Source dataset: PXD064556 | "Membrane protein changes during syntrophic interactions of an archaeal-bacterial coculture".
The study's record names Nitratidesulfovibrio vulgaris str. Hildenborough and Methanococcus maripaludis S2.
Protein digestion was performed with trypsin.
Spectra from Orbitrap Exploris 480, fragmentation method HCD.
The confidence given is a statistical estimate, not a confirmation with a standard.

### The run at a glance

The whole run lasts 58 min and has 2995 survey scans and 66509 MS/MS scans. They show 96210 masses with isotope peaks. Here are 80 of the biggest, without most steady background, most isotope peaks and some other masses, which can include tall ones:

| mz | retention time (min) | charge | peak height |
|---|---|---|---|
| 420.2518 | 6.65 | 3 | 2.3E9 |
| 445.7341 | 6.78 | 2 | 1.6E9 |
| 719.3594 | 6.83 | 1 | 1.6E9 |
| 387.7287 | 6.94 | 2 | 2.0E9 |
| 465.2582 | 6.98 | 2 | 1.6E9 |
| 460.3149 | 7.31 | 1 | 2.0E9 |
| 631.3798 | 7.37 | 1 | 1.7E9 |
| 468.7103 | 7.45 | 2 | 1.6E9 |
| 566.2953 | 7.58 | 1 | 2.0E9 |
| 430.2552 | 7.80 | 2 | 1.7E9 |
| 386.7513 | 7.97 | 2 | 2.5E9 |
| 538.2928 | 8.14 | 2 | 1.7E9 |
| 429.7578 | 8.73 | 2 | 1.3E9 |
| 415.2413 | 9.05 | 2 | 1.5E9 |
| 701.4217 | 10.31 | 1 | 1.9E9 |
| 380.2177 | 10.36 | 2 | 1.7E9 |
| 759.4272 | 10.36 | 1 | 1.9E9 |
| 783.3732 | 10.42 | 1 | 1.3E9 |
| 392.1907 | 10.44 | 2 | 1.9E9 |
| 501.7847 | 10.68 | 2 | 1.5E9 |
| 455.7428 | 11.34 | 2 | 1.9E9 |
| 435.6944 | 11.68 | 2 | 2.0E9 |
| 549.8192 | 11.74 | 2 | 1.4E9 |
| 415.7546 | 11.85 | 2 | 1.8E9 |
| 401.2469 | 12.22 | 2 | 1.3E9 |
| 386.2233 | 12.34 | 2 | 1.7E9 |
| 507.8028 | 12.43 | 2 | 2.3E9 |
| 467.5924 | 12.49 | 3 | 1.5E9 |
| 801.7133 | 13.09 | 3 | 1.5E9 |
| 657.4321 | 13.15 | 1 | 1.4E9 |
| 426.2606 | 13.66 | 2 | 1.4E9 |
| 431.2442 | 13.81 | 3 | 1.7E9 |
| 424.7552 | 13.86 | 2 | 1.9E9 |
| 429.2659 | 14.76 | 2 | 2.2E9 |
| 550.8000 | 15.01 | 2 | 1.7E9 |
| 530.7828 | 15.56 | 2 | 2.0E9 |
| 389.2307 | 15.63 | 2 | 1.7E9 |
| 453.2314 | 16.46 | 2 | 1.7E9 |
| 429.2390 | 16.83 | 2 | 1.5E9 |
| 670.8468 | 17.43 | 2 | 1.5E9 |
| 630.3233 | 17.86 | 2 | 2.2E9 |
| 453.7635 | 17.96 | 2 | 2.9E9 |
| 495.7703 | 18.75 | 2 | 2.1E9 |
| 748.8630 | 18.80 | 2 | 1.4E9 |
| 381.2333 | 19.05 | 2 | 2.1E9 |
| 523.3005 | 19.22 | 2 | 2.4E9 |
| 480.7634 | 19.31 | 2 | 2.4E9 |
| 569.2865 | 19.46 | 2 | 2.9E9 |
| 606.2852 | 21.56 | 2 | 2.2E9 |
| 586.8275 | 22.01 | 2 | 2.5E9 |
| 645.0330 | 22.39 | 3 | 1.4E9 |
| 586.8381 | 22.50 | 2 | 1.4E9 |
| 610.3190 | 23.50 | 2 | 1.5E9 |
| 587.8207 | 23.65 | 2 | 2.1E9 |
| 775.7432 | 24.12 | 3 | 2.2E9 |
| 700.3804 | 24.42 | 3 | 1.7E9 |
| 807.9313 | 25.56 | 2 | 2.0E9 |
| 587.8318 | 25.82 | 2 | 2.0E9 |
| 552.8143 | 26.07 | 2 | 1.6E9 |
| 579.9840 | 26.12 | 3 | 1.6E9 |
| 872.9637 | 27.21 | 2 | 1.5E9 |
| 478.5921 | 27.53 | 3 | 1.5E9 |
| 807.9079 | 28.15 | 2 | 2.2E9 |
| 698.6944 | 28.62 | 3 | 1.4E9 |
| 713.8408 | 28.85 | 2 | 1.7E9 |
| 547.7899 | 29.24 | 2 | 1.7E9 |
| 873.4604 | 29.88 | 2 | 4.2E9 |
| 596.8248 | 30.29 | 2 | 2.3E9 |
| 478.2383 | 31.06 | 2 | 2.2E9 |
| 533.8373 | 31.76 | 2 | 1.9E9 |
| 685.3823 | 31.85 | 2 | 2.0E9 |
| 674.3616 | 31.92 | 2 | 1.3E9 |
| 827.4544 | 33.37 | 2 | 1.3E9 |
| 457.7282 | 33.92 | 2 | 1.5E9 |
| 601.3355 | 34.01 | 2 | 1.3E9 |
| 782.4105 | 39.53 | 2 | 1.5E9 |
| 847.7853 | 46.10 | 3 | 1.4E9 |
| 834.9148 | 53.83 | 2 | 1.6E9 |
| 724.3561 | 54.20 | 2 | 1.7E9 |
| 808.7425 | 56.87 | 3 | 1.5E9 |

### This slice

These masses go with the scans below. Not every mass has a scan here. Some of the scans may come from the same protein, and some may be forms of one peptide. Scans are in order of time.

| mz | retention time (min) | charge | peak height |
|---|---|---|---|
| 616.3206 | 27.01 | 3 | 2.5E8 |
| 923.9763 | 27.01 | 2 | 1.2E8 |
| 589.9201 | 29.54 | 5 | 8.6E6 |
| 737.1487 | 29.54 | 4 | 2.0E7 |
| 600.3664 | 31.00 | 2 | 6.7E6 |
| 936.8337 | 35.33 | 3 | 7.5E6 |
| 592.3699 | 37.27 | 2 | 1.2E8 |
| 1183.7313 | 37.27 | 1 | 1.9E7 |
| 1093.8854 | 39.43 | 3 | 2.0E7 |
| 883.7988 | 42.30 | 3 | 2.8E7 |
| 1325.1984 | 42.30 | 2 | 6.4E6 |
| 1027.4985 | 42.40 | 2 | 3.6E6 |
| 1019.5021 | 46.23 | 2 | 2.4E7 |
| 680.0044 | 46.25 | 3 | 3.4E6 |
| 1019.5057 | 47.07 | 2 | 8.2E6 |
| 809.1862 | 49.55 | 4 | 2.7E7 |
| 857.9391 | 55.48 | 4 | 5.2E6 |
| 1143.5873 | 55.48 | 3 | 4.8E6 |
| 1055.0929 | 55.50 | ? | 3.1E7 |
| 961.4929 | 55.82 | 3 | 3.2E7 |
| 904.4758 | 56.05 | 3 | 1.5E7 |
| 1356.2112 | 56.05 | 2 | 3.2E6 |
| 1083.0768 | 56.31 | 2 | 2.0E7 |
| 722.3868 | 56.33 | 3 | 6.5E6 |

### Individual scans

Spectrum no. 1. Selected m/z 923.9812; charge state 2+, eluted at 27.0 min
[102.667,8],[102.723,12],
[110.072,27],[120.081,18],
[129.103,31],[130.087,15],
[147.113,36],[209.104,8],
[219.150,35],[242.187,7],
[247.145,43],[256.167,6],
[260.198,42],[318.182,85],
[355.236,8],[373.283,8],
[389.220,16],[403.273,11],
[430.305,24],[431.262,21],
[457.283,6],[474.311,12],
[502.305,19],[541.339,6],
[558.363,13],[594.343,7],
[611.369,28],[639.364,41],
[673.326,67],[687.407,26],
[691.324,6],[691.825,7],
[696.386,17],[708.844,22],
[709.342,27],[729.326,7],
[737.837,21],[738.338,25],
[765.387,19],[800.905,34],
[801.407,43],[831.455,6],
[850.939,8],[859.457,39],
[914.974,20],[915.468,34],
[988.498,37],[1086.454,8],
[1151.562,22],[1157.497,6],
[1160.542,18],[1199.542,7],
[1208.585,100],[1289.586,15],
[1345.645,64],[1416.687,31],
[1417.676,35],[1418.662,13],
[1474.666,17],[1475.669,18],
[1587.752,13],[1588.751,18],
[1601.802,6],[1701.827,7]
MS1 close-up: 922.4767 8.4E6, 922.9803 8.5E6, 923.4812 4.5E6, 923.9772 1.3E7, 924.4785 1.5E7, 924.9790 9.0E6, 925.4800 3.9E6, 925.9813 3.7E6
Suggested sequence: FVALAHGYEGDEQGLLK [very strong, 99%]
From: Alcohol dehydrogenase, iron-containing (DVU_2201, Q729Z6, Nitratidesulfovibrio vulgaris)
What each peak is: 147.113 y(1); 260.198 y(2); 373.283 y(3); 430.305 y(4); 558.363 y(5); 687.407 y(6); 1151.562 y(10); 1208.585 y(11); 1345.645 y(12); 673.326 y(12)^2+; 1416.687 y(13); 708.844 y(13)^2+; 765.387 y(14)^2+; 800.905 y(15)^2+; 247.145 b(2); 318.182 b(3); 502.305 b(5); 639.364 b(6); 696.386 b(7); 859.457 b(8); 988.498 b(9); 1160.542 b(11); 1289.586 b(12); 1474.666 b(14); 737.837 b(14)^2+; 1587.752 b(15); 129.103 y(1)-H2O; 130.087 y(1)-NH3; 242.187 y(2)-H2O; 541.339 y(5)-NH3; 729.326 b(14)-NH3^2+; 219.150 a(2); 474.311 a(5); 611.369 a(6); 831.455 a(8); 914.974 precursor-H2O^2+; 915.468 precursor-NH3^2+; 209.104 int(AH); 256.167 int(ALA); 355.236 int(VALA); 110.072 H immonium; 120.081 F immonium; 709.342 y(13)^2+ M+1; 738.338 b(14)^2+ M+1; 801.407 y(15)^2+ M+1; 1475.669 b(14) M+1; 1588.751 b(15) M+1

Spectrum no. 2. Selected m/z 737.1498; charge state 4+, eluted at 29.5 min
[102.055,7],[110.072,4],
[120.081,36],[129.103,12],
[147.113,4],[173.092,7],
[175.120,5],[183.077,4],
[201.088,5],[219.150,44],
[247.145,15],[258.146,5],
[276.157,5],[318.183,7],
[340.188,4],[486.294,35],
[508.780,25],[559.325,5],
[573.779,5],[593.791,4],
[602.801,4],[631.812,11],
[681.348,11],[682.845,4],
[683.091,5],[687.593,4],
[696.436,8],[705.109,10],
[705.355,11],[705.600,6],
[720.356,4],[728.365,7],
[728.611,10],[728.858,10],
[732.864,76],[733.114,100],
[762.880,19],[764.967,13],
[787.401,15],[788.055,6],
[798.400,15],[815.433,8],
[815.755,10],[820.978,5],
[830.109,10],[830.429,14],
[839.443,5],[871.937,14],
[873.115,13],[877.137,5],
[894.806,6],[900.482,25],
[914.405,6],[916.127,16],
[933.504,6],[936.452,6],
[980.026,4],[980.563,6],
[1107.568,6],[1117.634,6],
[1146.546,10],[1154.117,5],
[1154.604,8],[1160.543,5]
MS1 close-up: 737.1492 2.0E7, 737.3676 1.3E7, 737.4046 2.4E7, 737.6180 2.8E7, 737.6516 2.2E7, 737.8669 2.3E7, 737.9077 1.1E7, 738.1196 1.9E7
Relative to scan 1, the neutral mass is about 1098.62 Da heavier. The peaks in common include scan 1's b(2), b(3), b(11) and y(1).
Suggested sequence: FVALAHGYEGDEQGLLKHGLNPIPIEK [very strong, 99%]
From: Alcohol dehydrogenase, iron-containing (DVU_2201, Q729Z6, Nitratidesulfovibrio vulgaris)
What each peak is: 147.113 y(1); 276.157 y(2); 486.294 y(4); 696.436 y(6); 1117.634 y(10); 559.325 y(10)^2+; 764.967 y(14)^2+; 1154.117 y(21)^2+; 815.433 y(22)^3+; 900.482 y(25)^3+; 933.504 y(26)^3+; 247.145 b(2); 318.183 b(3); 1160.543 b(11); 129.103 y(1)-H2O; 258.146 y(2)-H2O; 219.150 a(2); 340.188 int(PIE); 102.055 E immonium; 110.072 H immonium; 120.081 F immonium

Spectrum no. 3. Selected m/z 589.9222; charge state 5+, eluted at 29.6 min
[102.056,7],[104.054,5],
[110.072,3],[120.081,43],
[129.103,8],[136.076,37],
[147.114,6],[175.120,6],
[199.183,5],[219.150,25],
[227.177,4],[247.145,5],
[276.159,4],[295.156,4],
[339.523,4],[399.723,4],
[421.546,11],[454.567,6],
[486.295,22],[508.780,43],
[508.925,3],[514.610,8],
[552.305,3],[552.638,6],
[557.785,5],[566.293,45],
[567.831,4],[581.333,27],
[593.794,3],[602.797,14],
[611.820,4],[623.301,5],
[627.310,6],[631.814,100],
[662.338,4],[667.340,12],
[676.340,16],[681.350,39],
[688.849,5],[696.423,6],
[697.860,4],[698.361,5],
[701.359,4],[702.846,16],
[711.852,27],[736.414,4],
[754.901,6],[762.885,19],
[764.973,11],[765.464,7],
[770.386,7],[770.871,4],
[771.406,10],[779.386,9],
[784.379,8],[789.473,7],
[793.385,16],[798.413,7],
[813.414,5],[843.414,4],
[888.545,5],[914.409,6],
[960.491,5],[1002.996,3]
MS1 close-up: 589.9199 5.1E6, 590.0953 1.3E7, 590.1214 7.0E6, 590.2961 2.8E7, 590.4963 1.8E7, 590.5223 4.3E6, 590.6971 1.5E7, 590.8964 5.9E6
The same neutral mass as scan 2, at another charge and at about the same time. The peaks in common include scan 2's b(2), y(1), y(2), y(4), y(6) and y(14)^2+.
Suggested sequence: FVALAHGYEGDEQGLLKHGLNPIPIEK [weak, 60%]
From: Alcohol dehydrogenase, iron-containing (DVU_2201, Q729Z6, Nitratidesulfovibrio vulgaris), if the peptide is right
What each peak is: 147.114 y(1); 276.159 y(2); 486.295 y(4); 696.423 y(6); 764.973 y(14)^2+; 247.145 b(2); 129.103 y(1)-H2O; 1002.996 b(19)-H2O^2+; 219.150 a(2); 102.056 E immonium; 110.072 H immonium; 120.081 F immonium; 136.076 Y immonium

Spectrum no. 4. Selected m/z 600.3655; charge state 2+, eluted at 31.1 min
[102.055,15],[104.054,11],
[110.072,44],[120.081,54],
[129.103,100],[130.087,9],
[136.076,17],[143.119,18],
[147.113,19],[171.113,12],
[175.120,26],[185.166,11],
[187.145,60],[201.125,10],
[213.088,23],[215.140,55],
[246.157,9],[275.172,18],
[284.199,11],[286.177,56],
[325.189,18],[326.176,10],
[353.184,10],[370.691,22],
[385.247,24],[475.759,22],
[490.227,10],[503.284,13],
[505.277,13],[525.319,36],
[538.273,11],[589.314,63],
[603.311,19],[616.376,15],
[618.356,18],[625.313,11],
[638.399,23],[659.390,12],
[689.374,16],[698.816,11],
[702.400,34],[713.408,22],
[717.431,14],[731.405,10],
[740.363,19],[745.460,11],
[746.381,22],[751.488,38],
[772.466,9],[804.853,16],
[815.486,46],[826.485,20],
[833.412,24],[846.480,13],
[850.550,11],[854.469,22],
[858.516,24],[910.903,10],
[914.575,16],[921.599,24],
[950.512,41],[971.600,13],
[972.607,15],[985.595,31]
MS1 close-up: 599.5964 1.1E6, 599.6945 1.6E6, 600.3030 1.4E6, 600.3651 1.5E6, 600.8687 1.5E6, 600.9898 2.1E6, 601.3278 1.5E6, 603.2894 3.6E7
Suggested sequence: TLAVILPAVM[Oxidation]R [very strong, 99%]
From: Alcohol dehydrogenase, iron-containing (DVU_2201, Q729Z6, Nitratidesulfovibrio vulgaris)
What each peak is: 175.120 y(1); 589.314 y(5); 702.400 y(6); 815.486 y(7); 985.595 y(9); 215.140 b(2); 286.177 b(3); 385.247 b(4); 525.319 y(5)-CH4SO; 638.399 y(6)-CH4SO; 751.488 y(7)-CH4SO; 850.550 y(8)-CH4SO; 921.599 y(9)-CH4SO; 187.145 a(2); 284.199 int(LAV); 104.054 M immonium

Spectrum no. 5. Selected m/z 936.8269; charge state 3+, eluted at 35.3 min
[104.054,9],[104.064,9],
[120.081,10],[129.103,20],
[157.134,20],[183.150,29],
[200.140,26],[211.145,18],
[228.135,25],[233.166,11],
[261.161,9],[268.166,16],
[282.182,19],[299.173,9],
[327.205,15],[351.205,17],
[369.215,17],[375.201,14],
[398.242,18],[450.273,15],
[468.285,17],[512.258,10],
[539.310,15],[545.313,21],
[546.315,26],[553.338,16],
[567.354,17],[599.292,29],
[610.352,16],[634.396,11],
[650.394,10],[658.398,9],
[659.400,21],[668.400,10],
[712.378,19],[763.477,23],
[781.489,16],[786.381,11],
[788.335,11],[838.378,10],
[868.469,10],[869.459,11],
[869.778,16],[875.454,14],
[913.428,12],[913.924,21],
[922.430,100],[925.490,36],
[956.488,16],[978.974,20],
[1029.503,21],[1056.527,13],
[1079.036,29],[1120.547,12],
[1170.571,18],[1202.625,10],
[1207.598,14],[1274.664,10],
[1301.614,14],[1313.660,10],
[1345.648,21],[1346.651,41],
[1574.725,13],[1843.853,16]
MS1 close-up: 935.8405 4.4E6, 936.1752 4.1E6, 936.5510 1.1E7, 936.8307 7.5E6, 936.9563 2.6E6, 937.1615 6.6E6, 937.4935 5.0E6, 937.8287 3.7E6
Suggested sequence: ALPLGTVVTLPATGSEMNMGGVISHGNGK [very strong, 99%]
From: Alcohol dehydrogenase, iron-containing (DVU_2201, Q729Z6, Nitratidesulfovibrio vulgaris)
What each peak is: 375.201 y(4); 512.258 y(5); 599.292 y(6); 712.378 y(7); 868.469 y(9); 925.490 y(10); 1056.527 y(11); 1170.571 y(12); 1301.614 y(13); 1574.725 y(16); 838.378 y(17)^2+; 1843.853 y(19); 922.430 y(19)^2+; 978.974 y(20)^2+; 1029.503 y(21)^2+; 1079.036 y(22)^2+; 1207.598 y(25)^2+; 875.454 y(27)^3+; 282.182 b(3); 553.338 b(6); 129.103 y(1)-H2O; 913.428 y(19)-H2O^2+; 913.924 y(19)-NH3^2+; 634.396 b(7)-H2O; 157.134 a(2); 183.150 int(LP-CO); 211.145 int(LP); 268.166 int(PLG); 327.205 int(GGVI); 369.215 int(PLGT); 468.285 int(PLGTV); 567.354 int(PLGTVV); 104.054 M immonium

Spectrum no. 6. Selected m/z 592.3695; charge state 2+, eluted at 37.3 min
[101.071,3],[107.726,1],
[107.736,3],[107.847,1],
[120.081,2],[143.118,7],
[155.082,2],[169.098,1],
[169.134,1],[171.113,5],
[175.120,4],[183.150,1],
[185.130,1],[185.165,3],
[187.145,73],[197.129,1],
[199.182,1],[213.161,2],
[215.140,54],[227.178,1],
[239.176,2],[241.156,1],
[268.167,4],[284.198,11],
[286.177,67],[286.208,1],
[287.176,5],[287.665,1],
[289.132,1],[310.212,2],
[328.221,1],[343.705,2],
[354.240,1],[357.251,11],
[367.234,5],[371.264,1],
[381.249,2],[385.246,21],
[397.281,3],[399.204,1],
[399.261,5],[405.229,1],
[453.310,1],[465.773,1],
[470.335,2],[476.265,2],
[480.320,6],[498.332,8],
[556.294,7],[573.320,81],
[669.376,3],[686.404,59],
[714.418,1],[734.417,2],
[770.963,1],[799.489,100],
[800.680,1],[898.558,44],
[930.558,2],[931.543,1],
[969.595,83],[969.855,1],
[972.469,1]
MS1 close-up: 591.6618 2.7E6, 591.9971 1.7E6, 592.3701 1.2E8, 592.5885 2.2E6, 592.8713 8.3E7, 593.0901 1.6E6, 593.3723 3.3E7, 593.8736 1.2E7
Compared with scan 4, this peptide measures about 15.99 Da lighter. The peaks in common include that scan's b(2), b(3), b(4) and y(1). Moved by the same mass: scan 4's y(5) to 573.320, y(6) to 686.404, y(7) to 799.489, y(9) to 969.595.
Suggested sequence: TLAVILPAVMR [very strong, 99%]
From: Alcohol dehydrogenase, iron-containing (DVU_2201, Q729Z6, Nitratidesulfovibrio vulgaris)
What each peak is: 175.120 y(1); 405.229 y(3); 476.265 y(4); 573.320 y(5); 686.404 y(6); 343.705 y(6)^2+; 799.489 y(7); 898.558 y(8); 969.595 y(9); 215.140 b(2); 286.177 b(3); 385.246 b(4); 498.332 b(5); 289.132 y(2)-NH3; 556.294 y(5)-NH3; 669.376 y(6)-NH3; 197.129 b(2)-H2O; 268.167 b(3)-H2O; 367.234 b(4)-H2O; 480.320 b(5)-H2O; 187.145 a(2); 357.251 a(4); 470.335 a(5); 143.118 int(AV-CO); 169.098 int(PA); 171.113 int(AV); 185.130 int(LA); 185.165 int(VI-CO); 199.182 int(IL-CO); 213.161 int(VI); 227.178 int(IL); 284.198 int(LAV); 381.249 int(LPAV); 397.281 int(LAVI)

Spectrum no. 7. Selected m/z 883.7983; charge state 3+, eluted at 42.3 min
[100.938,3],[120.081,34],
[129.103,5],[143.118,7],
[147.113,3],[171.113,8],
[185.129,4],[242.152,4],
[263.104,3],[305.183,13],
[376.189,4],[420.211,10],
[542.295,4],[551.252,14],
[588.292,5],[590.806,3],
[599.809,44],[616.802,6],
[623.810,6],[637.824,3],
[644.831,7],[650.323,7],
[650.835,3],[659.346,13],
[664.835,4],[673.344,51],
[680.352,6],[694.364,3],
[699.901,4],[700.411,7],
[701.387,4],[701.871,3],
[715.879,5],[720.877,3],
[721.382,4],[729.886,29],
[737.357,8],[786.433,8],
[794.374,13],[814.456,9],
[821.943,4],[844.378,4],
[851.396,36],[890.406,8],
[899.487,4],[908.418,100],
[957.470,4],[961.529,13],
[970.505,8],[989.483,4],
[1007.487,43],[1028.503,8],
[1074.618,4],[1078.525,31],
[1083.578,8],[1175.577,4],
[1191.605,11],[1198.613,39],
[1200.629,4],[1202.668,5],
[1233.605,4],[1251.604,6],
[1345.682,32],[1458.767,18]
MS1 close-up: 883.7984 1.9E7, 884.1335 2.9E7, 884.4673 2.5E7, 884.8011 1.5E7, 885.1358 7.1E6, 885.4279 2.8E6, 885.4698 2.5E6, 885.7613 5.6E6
Suggested sequence: AVALTRENDIDFLLAVGGGSVMDGTK [very strong, 99%]
From: Alcohol dehydrogenase, iron-containing (DVU_2201, Q729Z6, Nitratidesulfovibrio vulgaris)
What each peak is: 147.113 y(1); 305.183 y(3); 420.211 y(4); 551.252 y(5); 650.323 y(6); 737.357 y(7); 794.374 y(8); 851.396 y(9); 908.418 y(10); 1007.487 y(11); 1078.525 y(12); 1191.605 y(13); 171.113 b(2); 242.152 b(3); 970.505 b(9); 1083.578 b(10); 542.295 b(10)^2+; 1198.613 b(11); 599.809 b(11)^2+; 1345.682 b(12); 673.344 b(12)^2+; 1458.767 b(13); 729.886 b(13)^2+; 786.433 b(14)^2+; 821.943 b(15)^2+; 129.103 y(1)-H2O; 890.406 y(10)-H2O; 989.483 y(11)-H2O; 590.806 b(11)-H2O^2+; 664.835 b(12)-NH3^2+; 720.877 b(13)-H2O^2+; 143.118 a(2); 185.129 int(AL); 263.104 int(DF); 376.189 int(IDF); 120.081 F immonium; 721.382 b(13)-H2O^2+ M+1

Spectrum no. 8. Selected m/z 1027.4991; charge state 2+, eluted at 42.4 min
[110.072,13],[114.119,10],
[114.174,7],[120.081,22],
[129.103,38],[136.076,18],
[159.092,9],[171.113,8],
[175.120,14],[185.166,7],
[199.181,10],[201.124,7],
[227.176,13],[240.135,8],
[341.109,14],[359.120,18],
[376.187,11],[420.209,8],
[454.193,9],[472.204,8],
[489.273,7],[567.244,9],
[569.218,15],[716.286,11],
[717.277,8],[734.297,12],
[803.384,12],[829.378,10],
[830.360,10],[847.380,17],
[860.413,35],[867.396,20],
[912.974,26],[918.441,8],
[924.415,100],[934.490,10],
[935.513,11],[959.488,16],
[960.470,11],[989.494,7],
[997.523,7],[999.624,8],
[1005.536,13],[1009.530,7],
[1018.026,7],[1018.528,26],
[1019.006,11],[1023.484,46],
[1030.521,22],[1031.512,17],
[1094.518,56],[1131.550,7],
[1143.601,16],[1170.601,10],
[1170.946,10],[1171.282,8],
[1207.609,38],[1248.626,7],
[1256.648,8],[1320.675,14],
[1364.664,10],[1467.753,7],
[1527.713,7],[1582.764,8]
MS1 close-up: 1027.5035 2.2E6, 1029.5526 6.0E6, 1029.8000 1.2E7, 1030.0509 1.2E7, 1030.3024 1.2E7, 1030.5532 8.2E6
Suggested sequence: ENDIDFLLAVGGGSVM[Oxidation]DGTK [very strong, 99%]
From: Alcohol dehydrogenase, iron-containing (DVU_2201, Q729Z6, Nitratidesulfovibrio vulgaris)
What each peak is: 420.209 y(4); 567.244 y(5); 867.396 y(9); 924.415 y(10); 1023.484 y(11); 1094.518 y(12); 1207.609 y(13); 1320.675 y(14); 1467.753 y(15); 1582.764 y(16); 359.120 b(3); 472.204 b(4); 734.297 b(6); 847.380 b(7); 960.470 b(8); 1031.512 b(9); 129.103 y(1)-H2O; 860.413 y(10)-CH4SO; 1030.521 y(12)-CH4SO; 1143.601 y(13)-CH4SO; 341.109 b(3)-H2O; 454.193 b(4)-H2O; 569.218 b(5)-H2O; 716.286 b(6)-H2O; 717.277 b(6)-NH3; 829.378 b(7)-H2O; 830.360 b(7)-NH3; 171.113 int(AV); 199.181 int(LL-CO); 227.176 int(LL); 376.187 int(IDF); 489.273 int(IDFL); 120.081 F immonium

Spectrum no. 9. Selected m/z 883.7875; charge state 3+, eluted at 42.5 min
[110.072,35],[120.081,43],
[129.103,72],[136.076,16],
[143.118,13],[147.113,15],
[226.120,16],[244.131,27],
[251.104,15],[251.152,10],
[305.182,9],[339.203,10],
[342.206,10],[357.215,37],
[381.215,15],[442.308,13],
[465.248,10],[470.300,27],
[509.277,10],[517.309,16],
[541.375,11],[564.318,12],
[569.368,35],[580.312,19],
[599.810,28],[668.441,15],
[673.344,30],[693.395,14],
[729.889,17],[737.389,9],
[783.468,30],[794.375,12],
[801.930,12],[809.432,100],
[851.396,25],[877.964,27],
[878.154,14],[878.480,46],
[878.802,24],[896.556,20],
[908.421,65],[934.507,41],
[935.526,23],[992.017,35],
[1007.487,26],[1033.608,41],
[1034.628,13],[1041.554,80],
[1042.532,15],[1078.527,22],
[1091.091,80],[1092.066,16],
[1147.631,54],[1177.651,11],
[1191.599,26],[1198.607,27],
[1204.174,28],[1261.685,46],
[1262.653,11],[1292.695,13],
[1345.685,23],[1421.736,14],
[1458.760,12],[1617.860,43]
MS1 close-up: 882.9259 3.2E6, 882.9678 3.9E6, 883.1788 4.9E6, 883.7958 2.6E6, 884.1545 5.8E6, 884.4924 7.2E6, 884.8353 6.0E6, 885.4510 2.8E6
Same precursor as scan 7 and at about the same time. The peaks in common include scan 7's y(1), y(3), y(8), y(9), y(10), y(11), y(12) and y(13).
Suggested sequence: AVALTRENDIDFLLAVGGGSVMDGTK [strong, 90%]
From: Alcohol dehydrogenase, iron-containing (DVU_2201, Q729Z6, Nitratidesulfovibrio vulgaris)
What each peak is: 147.113 y(1); 305.182 y(3); 794.375 y(8); 851.396 y(9); 908.421 y(10); 1007.487 y(11); 1078.527 y(12); 1191.599 y(13); 1198.607 b(11); 599.810 b(11)^2+; 1345.685 b(12); 673.344 b(12)^2+; 1458.760 b(13); 729.889 b(13)^2+; 129.103 y(1)-H2O; 992.017 b(20)-NH3^2+; 1041.554 b(21)-NH3^2+; 143.118 a(2); 120.081 F immonium
Another precursor seems to contribute: KDILVVDLHPVEDEINKLAQYAK, charge 3, m/z 884.16; its peaks: 244.131 b(2); 357.215 b(3); 381.215 y(3); 470.300 b(4); 509.277 y(4); 569.368 b(5); 580.312 y(5); 668.441 b(6); 693.395 y(6); 783.468 b(7); 1033.608 b(9); 1292.695 y(11); 1421.736 y(12); 1617.860 y(14)

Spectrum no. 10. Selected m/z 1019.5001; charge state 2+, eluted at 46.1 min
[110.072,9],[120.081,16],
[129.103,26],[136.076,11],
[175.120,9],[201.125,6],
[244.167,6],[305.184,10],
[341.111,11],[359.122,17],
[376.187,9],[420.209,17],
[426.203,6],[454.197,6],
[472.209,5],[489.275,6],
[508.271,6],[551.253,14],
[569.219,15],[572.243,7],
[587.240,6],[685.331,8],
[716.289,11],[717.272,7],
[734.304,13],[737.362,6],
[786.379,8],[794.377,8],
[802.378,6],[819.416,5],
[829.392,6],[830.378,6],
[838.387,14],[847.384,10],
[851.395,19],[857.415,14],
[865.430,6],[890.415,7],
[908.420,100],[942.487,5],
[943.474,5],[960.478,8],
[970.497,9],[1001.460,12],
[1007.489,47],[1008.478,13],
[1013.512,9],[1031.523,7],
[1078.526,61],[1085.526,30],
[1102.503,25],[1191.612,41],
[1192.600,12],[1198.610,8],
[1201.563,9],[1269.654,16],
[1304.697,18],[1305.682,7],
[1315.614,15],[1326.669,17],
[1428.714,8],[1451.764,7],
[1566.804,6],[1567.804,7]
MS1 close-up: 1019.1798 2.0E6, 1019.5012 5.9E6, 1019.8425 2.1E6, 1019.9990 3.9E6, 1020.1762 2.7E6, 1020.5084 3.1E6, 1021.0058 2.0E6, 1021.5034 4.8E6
Against scan 8, this peptide measures about 16.00 Da lighter. Shared peaks include that scan's b(3), b(4), b(6), b(7), b(8) and y(4). Moved by the same mass: that scan's y(5) to 551.253, y(9) to 851.395, y(10) to 908.420, y(11) to 1007.489, y(12) to 1078.526.
Suggested sequence: ENDIDFLLAVGGGSVMDGTK [very strong, 99%]
From: Alcohol dehydrogenase, iron-containing (DVU_2201, Q729Z6, Nitratidesulfovibrio vulgaris)
What each peak is: 305.184 y(3); 420.209 y(4); 551.253 y(5); 737.362 y(7); 794.377 y(8); 851.395 y(9); 908.420 y(10); 1007.489 y(11); 1078.526 y(12); 1191.612 y(13); 1304.697 y(14); 1451.764 y(15); 1566.804 y(16); 359.122 b(3); 472.209 b(4); 587.240 b(5); 734.304 b(6); 847.384 b(7); 960.478 b(8); 129.103 y(1)-H2O; 890.415 y(10)-H2O; 341.111 b(3)-H2O; 454.197 b(4)-H2O; 569.219 b(5)-H2O; 716.289 b(6)-H2O; 717.272 b(6)-NH3; 376.187 int(IDF); 489.275 int(IDFL); 120.081 F immonium; 1567.804 y(16) M+1

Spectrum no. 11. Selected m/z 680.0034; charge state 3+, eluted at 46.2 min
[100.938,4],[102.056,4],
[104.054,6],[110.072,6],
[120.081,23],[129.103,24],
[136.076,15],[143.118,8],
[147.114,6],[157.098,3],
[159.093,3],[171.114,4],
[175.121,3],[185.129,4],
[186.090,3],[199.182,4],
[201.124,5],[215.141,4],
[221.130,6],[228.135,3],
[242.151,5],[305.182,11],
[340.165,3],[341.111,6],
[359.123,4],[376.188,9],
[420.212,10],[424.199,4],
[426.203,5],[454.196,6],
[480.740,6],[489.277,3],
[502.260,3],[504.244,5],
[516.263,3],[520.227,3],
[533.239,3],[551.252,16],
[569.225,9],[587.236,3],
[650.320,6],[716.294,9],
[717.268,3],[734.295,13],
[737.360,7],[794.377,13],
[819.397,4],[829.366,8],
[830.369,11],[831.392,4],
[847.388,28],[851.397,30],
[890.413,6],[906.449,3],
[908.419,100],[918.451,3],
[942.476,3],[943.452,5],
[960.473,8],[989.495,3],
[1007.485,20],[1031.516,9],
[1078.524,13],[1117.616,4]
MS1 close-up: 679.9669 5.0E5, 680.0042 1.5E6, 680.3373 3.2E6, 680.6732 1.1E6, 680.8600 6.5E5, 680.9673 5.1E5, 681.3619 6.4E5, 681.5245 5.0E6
Same neutral mass as scan 10, at another charge and at about the same time. Shared peaks include scan 10's y(4), y(5), y(7), y(8), y(9), y(10), y(11) and y(12).
Suggested sequence: ENDIDFLLAVGGGSVMDGTK [very strong, 99%]
From: Alcohol dehydrogenase, iron-containing (DVU_2201, Q729Z6, Nitratidesulfovibrio vulgaris)
What each peak is: 147.114 y(1); 305.182 y(3); 420.212 y(4); 551.252 y(5); 650.320 y(6); 737.360 y(7); 794.377 y(8); 851.397 y(9); 426.203 y(9)^2+; 908.419 y(10); 1007.485 y(11); 504.244 y(11)^2+; 1078.524 y(12); 359.123 b(3); 587.236 b(5); 734.295 b(6); 847.388 b(7); 960.473 b(8); 1031.516 b(9); 129.103 y(1)-H2O; 533.239 y(5)-H2O; 890.413 y(10)-H2O; 341.111 b(3)-H2O; 454.196 b(4)-H2O; 569.225 b(5)-H2O; 716.294 b(6)-H2O; 830.369 b(7)-NH3; 943.452 b(8)-NH3; 102.056 a(1); 819.397 a(7); 143.118 int(AV-CO); 157.098 int(VG); 171.114 int(AV); 185.129 int(LA); 228.135 int(AVG); 376.188 int(IDF); 489.277 int(IDFL); 104.054 M immonium; 120.081 F immonium

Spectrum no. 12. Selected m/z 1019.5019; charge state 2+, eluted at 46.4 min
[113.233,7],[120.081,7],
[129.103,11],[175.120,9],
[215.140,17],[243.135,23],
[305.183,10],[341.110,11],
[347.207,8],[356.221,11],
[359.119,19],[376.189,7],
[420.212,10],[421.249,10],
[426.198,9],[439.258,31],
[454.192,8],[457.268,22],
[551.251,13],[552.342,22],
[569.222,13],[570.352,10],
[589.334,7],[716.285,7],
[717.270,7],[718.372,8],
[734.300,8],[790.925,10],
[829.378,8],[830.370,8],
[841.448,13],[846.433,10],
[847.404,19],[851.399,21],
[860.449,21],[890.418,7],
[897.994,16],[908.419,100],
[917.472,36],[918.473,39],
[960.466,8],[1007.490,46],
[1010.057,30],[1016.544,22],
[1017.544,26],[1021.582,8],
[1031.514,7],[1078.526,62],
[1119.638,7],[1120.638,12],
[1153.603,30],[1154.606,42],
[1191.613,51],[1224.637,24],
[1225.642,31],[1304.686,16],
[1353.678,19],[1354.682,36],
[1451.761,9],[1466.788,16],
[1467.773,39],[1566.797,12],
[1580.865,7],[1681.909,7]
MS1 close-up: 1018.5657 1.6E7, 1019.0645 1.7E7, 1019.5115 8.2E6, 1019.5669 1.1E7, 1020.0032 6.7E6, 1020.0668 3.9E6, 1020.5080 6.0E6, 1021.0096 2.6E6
Same neutral mass as scan 11, in a different charge state and at about the same time. Recurring here: scan 11's b(9), y(3), y(4), y(5), y(9), y(10), y(11) and y(12).
Suggested sequence: ENDIDFLLAVGGGSVMDGTK [very strong, 99%]
From: Alcohol dehydrogenase, iron-containing (DVU_2201, Q729Z6, Nitratidesulfovibrio vulgaris)
What each peak is: 305.183 y(3); 420.212 y(4); 551.251 y(5); 851.399 y(9); 908.419 y(10); 1007.490 y(11); 1078.526 y(12); 1191.613 y(13); 1304.686 y(14); 1451.761 y(15); 1566.797 y(16); 359.119 b(3); 734.300 b(6); 960.466 b(8); 1031.514 b(9); 129.103 y(1)-H2O; 890.418 y(10)-H2O; 341.110 b(3)-H2O; 454.192 b(4)-H2O; 569.222 b(5)-H2O; 716.285 b(6)-H2O; 717.270 b(6)-NH3; 829.378 b(7)-H2O; 830.370 b(7)-NH3; 376.189 int(IDF); 120.081 F immonium
Another precursor seems to contribute: ELLTILEAHVAQEIETAR, charge 2, m/z 1018.57; its peaks: 175.120 y(1); 243.135 b(2); 347.207 y(3); 356.221 b(3); 457.268 b(4); 570.352 b(5); 589.334 y(5); 718.372 y(6); 846.433 y(7); 917.472 y(8); 1016.544 y(9); 1153.603 y(10); 1224.637 y(11); 1353.678 y(12)

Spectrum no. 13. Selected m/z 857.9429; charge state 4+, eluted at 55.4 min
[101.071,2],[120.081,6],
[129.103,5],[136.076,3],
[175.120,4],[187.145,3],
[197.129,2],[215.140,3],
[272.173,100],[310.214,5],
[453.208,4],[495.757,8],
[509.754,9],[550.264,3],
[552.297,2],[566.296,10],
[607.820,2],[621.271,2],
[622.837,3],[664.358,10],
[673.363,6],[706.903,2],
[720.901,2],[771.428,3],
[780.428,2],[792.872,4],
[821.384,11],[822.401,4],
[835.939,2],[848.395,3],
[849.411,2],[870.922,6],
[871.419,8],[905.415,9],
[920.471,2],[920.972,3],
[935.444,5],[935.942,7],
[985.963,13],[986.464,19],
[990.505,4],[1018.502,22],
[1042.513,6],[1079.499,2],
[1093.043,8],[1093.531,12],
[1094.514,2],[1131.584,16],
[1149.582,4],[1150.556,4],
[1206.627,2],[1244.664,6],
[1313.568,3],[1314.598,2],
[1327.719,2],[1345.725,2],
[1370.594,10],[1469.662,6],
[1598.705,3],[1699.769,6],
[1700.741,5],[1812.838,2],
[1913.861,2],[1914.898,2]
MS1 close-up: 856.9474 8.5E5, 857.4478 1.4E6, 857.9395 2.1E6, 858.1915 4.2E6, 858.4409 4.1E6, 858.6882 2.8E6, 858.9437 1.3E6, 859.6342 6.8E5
Suggested sequence: FQDRTAEGILLTLTEVGYATLEDRADYDPR [strong, 90%]
From: Alcohol dehydrogenase, iron-containing (DVU_2201, Q729Z6, Nitratidesulfovibrio vulgaris)
What each peak is: 175.120 y(1); 272.173 y(2); 550.264 y(4); 792.872 y(13)^2+; 821.384 y(14)^2+; 870.922 y(15)^2+; 935.444 y(16)^2+; 985.963 y(17)^2+; 1042.513 y(18)^2+; 1149.582 y(20)^2+; 848.395 b(7); 905.415 b(8); 453.208 b(8)^2+; 1018.502 b(9); 509.754 b(9)^2+; 1131.584 b(10); 566.296 b(10)^2+; 1244.664 b(11); 622.837 b(11)^2+; 1345.725 b(12); 673.363 b(12)^2+; 780.428 b(14)^2+; 1327.719 b(12)-H2O; 664.358 b(12)-H2O^2+; 720.901 b(13)-H2O^2+; 771.428 b(14)-H2O^2+; 835.939 b(15)-H2O^2+; 990.505 a(9); 187.145 int(LT-CO); 197.129 int(LT-H2O); 215.140 int(LT); 101.071 Q immonium; 120.081 F immonium; 136.076 Y immonium; 871.419 y(15)^2+ M+1; 935.942 y(16)^2+ M+1; 986.464 y(17)^2+ M+1

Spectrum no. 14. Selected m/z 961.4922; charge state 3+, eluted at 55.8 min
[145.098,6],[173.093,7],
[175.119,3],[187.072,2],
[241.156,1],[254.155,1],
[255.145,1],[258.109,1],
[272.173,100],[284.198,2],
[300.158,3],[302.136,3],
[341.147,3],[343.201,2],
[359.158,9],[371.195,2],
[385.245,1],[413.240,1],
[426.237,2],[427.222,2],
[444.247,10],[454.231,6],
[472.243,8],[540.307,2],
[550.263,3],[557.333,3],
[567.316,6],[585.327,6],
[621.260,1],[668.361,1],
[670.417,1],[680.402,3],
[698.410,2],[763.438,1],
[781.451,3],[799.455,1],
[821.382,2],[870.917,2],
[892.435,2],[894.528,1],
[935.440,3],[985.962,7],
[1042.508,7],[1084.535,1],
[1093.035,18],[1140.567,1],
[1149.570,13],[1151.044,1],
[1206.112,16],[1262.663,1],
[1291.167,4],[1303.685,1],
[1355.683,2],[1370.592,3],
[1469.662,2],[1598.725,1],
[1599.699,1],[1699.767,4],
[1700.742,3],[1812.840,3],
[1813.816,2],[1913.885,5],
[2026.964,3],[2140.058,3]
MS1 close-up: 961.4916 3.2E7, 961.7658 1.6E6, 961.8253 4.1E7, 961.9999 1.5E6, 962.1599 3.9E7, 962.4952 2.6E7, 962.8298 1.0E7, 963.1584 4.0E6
Compared with scan 13, the neutral mass is about 546.29 Da lighter. Shared peaks include that scan's y(2), y(4), y(14)^2+, y(15)^2+, y(16)^2+, y(17)^2+, y(18)^2+ and y(20)^2+. Moved by the same mass: scan 13's b(12) to 799.455 (b(8) here).
Suggested sequence: TAEGILLTLTEVGYATLEDRADYDPR [very strong, 99%]
From: Alcohol dehydrogenase, iron-containing (DVU_2201, Q729Z6, Nitratidesulfovibrio vulgaris)
What each peak is: 175.119 y(1); 272.173 y(2); 550.263 y(4); 892.435 y(7); 821.382 y(14)^2+; 870.917 y(15)^2+; 935.440 y(16)^2+; 985.962 y(17)^2+; 1042.508 y(18)^2+; 1093.035 y(19)^2+; 1149.570 y(20)^2+; 1206.112 y(21)^2+; 1262.663 y(22)^2+; 1291.167 y(23)^2+; 1355.683 y(24)^2+; 173.093 b(2); 302.136 b(3); 359.158 b(4); 472.243 b(5); 585.327 b(6); 698.410 b(7); 799.455 b(8); 255.145 y(2)-NH3; 1140.567 y(20)-H2O^2+; 341.147 b(4)-H2O; 454.231 b(5)-H2O; 567.316 b(6)-H2O; 680.402 b(7)-H2O; 781.451 b(8)-H2O; 894.528 b(9)-H2O; 145.098 a(2); 444.247 a(5); 557.333 a(6); 670.417 a(7); 187.072 int(EG); 258.109 int(AEG); 284.198 int(GIL); 300.158 int(EGI); 371.195 int(AEGI); 413.240 int(EGIL)

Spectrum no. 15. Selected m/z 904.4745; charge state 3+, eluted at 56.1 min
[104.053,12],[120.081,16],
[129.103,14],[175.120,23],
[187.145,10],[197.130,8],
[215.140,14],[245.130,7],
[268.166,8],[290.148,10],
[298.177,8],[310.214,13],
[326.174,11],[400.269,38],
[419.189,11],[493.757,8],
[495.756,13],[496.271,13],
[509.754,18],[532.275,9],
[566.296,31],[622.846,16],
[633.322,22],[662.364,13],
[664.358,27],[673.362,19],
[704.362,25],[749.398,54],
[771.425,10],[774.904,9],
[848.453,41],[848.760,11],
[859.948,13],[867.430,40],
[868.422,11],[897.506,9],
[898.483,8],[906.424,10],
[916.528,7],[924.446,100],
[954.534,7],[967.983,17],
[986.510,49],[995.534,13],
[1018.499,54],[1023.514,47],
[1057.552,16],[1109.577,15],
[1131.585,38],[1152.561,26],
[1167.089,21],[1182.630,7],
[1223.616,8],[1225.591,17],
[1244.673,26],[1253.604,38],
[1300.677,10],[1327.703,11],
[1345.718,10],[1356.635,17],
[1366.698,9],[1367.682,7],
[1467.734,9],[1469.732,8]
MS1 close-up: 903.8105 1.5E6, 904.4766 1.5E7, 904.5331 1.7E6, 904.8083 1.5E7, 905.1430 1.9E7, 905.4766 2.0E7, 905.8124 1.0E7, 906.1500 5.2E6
Relative to scan 13, the neutral mass is about 717.34 Da lighter. Recurring here: that scan's b(9), b(9)^2+, b(10), b(10)^2+, b(11), b(12), b(12)^2+ and y(1).
Suggested sequence: FQDRTAEGILLTLTEVGYATLEDR [very strong, 99%]
From: Alcohol dehydrogenase, iron-containing (DVU_2201, Q729Z6, Nitratidesulfovibrio vulgaris)
What each peak is: 175.120 y(1); 290.148 y(2); 419.189 y(3); 532.275 y(4); 633.322 y(5); 704.362 y(6); 867.430 y(7); 924.446 y(8); 1023.514 y(9); 1152.561 y(10); 1253.604 y(11); 1366.698 y(12); 1467.734 y(13); 1018.499 b(9); 509.754 b(9)^2+; 1131.585 b(10); 566.296 b(10)^2+; 1244.673 b(11); 1345.718 b(12); 673.362 b(12)^2+; 1327.703 b(12)-H2O; 664.358 b(12)-H2O^2+; 771.425 b(14)-H2O^2+; 187.145 int(LT-CO); 197.130 int(LT-H2O); 215.140 int(LT); 120.081 F immonium

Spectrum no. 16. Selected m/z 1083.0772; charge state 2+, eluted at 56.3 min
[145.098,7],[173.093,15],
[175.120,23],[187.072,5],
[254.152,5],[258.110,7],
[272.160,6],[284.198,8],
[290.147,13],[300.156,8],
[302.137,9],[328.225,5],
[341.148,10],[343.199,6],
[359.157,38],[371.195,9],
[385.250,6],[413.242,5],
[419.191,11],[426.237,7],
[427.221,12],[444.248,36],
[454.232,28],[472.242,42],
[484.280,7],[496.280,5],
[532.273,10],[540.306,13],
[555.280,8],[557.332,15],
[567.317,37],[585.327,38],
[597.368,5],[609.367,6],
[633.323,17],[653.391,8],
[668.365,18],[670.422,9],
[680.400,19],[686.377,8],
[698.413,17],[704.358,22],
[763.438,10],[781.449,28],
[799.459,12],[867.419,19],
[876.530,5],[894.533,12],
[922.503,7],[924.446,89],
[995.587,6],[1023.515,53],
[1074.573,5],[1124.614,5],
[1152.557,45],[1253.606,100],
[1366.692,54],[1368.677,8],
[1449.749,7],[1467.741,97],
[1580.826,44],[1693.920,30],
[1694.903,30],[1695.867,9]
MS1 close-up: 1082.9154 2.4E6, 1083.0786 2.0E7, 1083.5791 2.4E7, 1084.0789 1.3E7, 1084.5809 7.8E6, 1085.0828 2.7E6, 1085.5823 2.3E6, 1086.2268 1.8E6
Against scan 15, the neutral mass is about 546.26 Da lighter. Recurring here: scan 15's y(6), y(7), y(8), y(9), y(10), y(11), y(12) and y(13). Moved by the same mass: that scan's b(9) to 472.242 (b(5) here), b(10) to 585.327 (b(6) here), b(11) to 698.413 (b(7) here), b(12) to 799.459 (b(8) here).
Suggested sequence: TAEGILLTLTEVGYATLEDR [very strong, 99%]
From: Alcohol dehydrogenase, iron-containing (DVU_2201, Q729Z6, Nitratidesulfovibrio vulgaris)
What each peak is: 175.120 y(1); 290.147 y(2); 419.191 y(3); 532.273 y(4); 633.323 y(5); 704.358 y(6); 867.419 y(7); 924.446 y(8); 1023.515 y(9); 1152.557 y(10); 1253.606 y(11); 1366.692 y(12); 1467.741 y(13); 1580.826 y(14); 1693.920 y(15); 173.093 b(2); 302.137 b(3); 359.157 b(4); 472.242 b(5); 585.327 b(6); 698.413 b(7); 799.459 b(8); 341.148 b(4)-H2O; 454.232 b(5)-H2O; 567.317 b(6)-H2O; 680.400 b(7)-H2O; 781.449 b(8)-H2O; 894.533 b(9)-H2O; 995.587 b(10)-H2O; 1124.614 b(11)-H2O; 145.098 a(2); 444.248 a(5); 557.332 a(6); 187.072 int(EG); 258.110 int(AEG); 284.198 int(GIL); 300.156 int(EGI); 328.225 int(LLT); 371.195 int(AEGI); 413.242 int(EGIL)

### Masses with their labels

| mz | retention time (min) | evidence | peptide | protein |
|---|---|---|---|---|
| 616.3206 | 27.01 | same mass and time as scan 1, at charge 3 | FVALAHGYEGDEQGLLK | Alcohol dehydrogenase, iron-containing (Q729Z6) |
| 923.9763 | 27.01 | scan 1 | FVALAHGYEGDEQGLLK | Alcohol dehydrogenase, iron-containing (Q729Z6) |
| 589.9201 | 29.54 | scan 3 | FVALAHGYEGDEQGLLKHGLNPIPIEK (uncertain) | Alcohol dehydrogenase, iron-containing (Q729Z6), if the peptide is right |
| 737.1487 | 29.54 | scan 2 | FVALAHGYEGDEQGLLKHGLNPIPIEK | Alcohol dehydrogenase, iron-containing (Q729Z6) |
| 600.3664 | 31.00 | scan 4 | TLAVILPAVM[Oxidation]R | Alcohol dehydrogenase, iron-containing (Q729Z6) |
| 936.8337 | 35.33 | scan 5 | ALPLGTVVTLPATGSEMNMGGVISHGNGK | Alcohol dehydrogenase, iron-containing (Q729Z6) |
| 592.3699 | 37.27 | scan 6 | TLAVILPAVMR | Alcohol dehydrogenase, iron-containing (Q729Z6) |
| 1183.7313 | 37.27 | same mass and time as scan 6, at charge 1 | TLAVILPAVMR | Alcohol dehydrogenase, iron-containing (Q729Z6) |
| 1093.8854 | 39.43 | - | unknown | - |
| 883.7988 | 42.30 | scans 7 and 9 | AVALTRENDIDFLLAVGGGSVMDGTK | Alcohol dehydrogenase, iron-containing (Q729Z6) |
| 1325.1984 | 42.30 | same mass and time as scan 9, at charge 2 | AVALTRENDIDFLLAVGGGSVMDGTK | Alcohol dehydrogenase, iron-containing (Q729Z6) |
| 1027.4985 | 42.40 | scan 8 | ENDIDFLLAVGGGSVM[Oxidation]DGTK | Alcohol dehydrogenase, iron-containing (Q729Z6) |
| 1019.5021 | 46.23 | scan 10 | ENDIDFLLAVGGGSVMDGTK | Alcohol dehydrogenase, iron-containing (Q729Z6) |
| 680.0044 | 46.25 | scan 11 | ENDIDFLLAVGGGSVMDGTK | Alcohol dehydrogenase, iron-containing (Q729Z6) |
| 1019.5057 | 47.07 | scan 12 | ENDIDFLLAVGGGSVMDGTK | Alcohol dehydrogenase, iron-containing (Q729Z6) |
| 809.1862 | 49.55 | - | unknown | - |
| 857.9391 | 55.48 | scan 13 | FQDRTAEGILLTLTEVGYATLEDRADYDPR | Alcohol dehydrogenase, iron-containing (Q729Z6) |
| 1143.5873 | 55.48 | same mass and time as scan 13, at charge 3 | FQDRTAEGILLTLTEVGYATLEDRADYDPR | Alcohol dehydrogenase, iron-containing (Q729Z6) |
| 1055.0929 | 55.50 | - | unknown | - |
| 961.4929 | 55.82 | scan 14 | TAEGILLTLTEVGYATLEDRADYDPR | Alcohol dehydrogenase, iron-containing (Q729Z6) |
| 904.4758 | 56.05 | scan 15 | FQDRTAEGILLTLTEVGYATLEDR | Alcohol dehydrogenase, iron-containing (Q729Z6) |
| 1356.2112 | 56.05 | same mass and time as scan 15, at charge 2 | FQDRTAEGILLTLTEVGYATLEDR | Alcohol dehydrogenase, iron-containing (Q729Z6) |
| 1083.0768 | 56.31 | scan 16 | TAEGILLTLTEVGYATLEDR | Alcohol dehydrogenase, iron-containing (Q729Z6) |
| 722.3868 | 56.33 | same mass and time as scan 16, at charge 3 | TAEGILLTLTEVGYATLEDR | Alcohol dehydrogenase, iron-containing (Q729Z6) |

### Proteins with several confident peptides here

- Scans 1, 2, 4, 5, 6, 7, 8, 9, 10, 11, 12, 13, 14, 15 and 16: 10 peptides of Alcohol dehydrogenase, iron-containing (DVU_2201, Q729Z6, Nitratidesulfovibrio vulgaris). These scans cover residues 77-158, 210-239 and 282-292 of its 385 residues. Scan 3 may belong here too.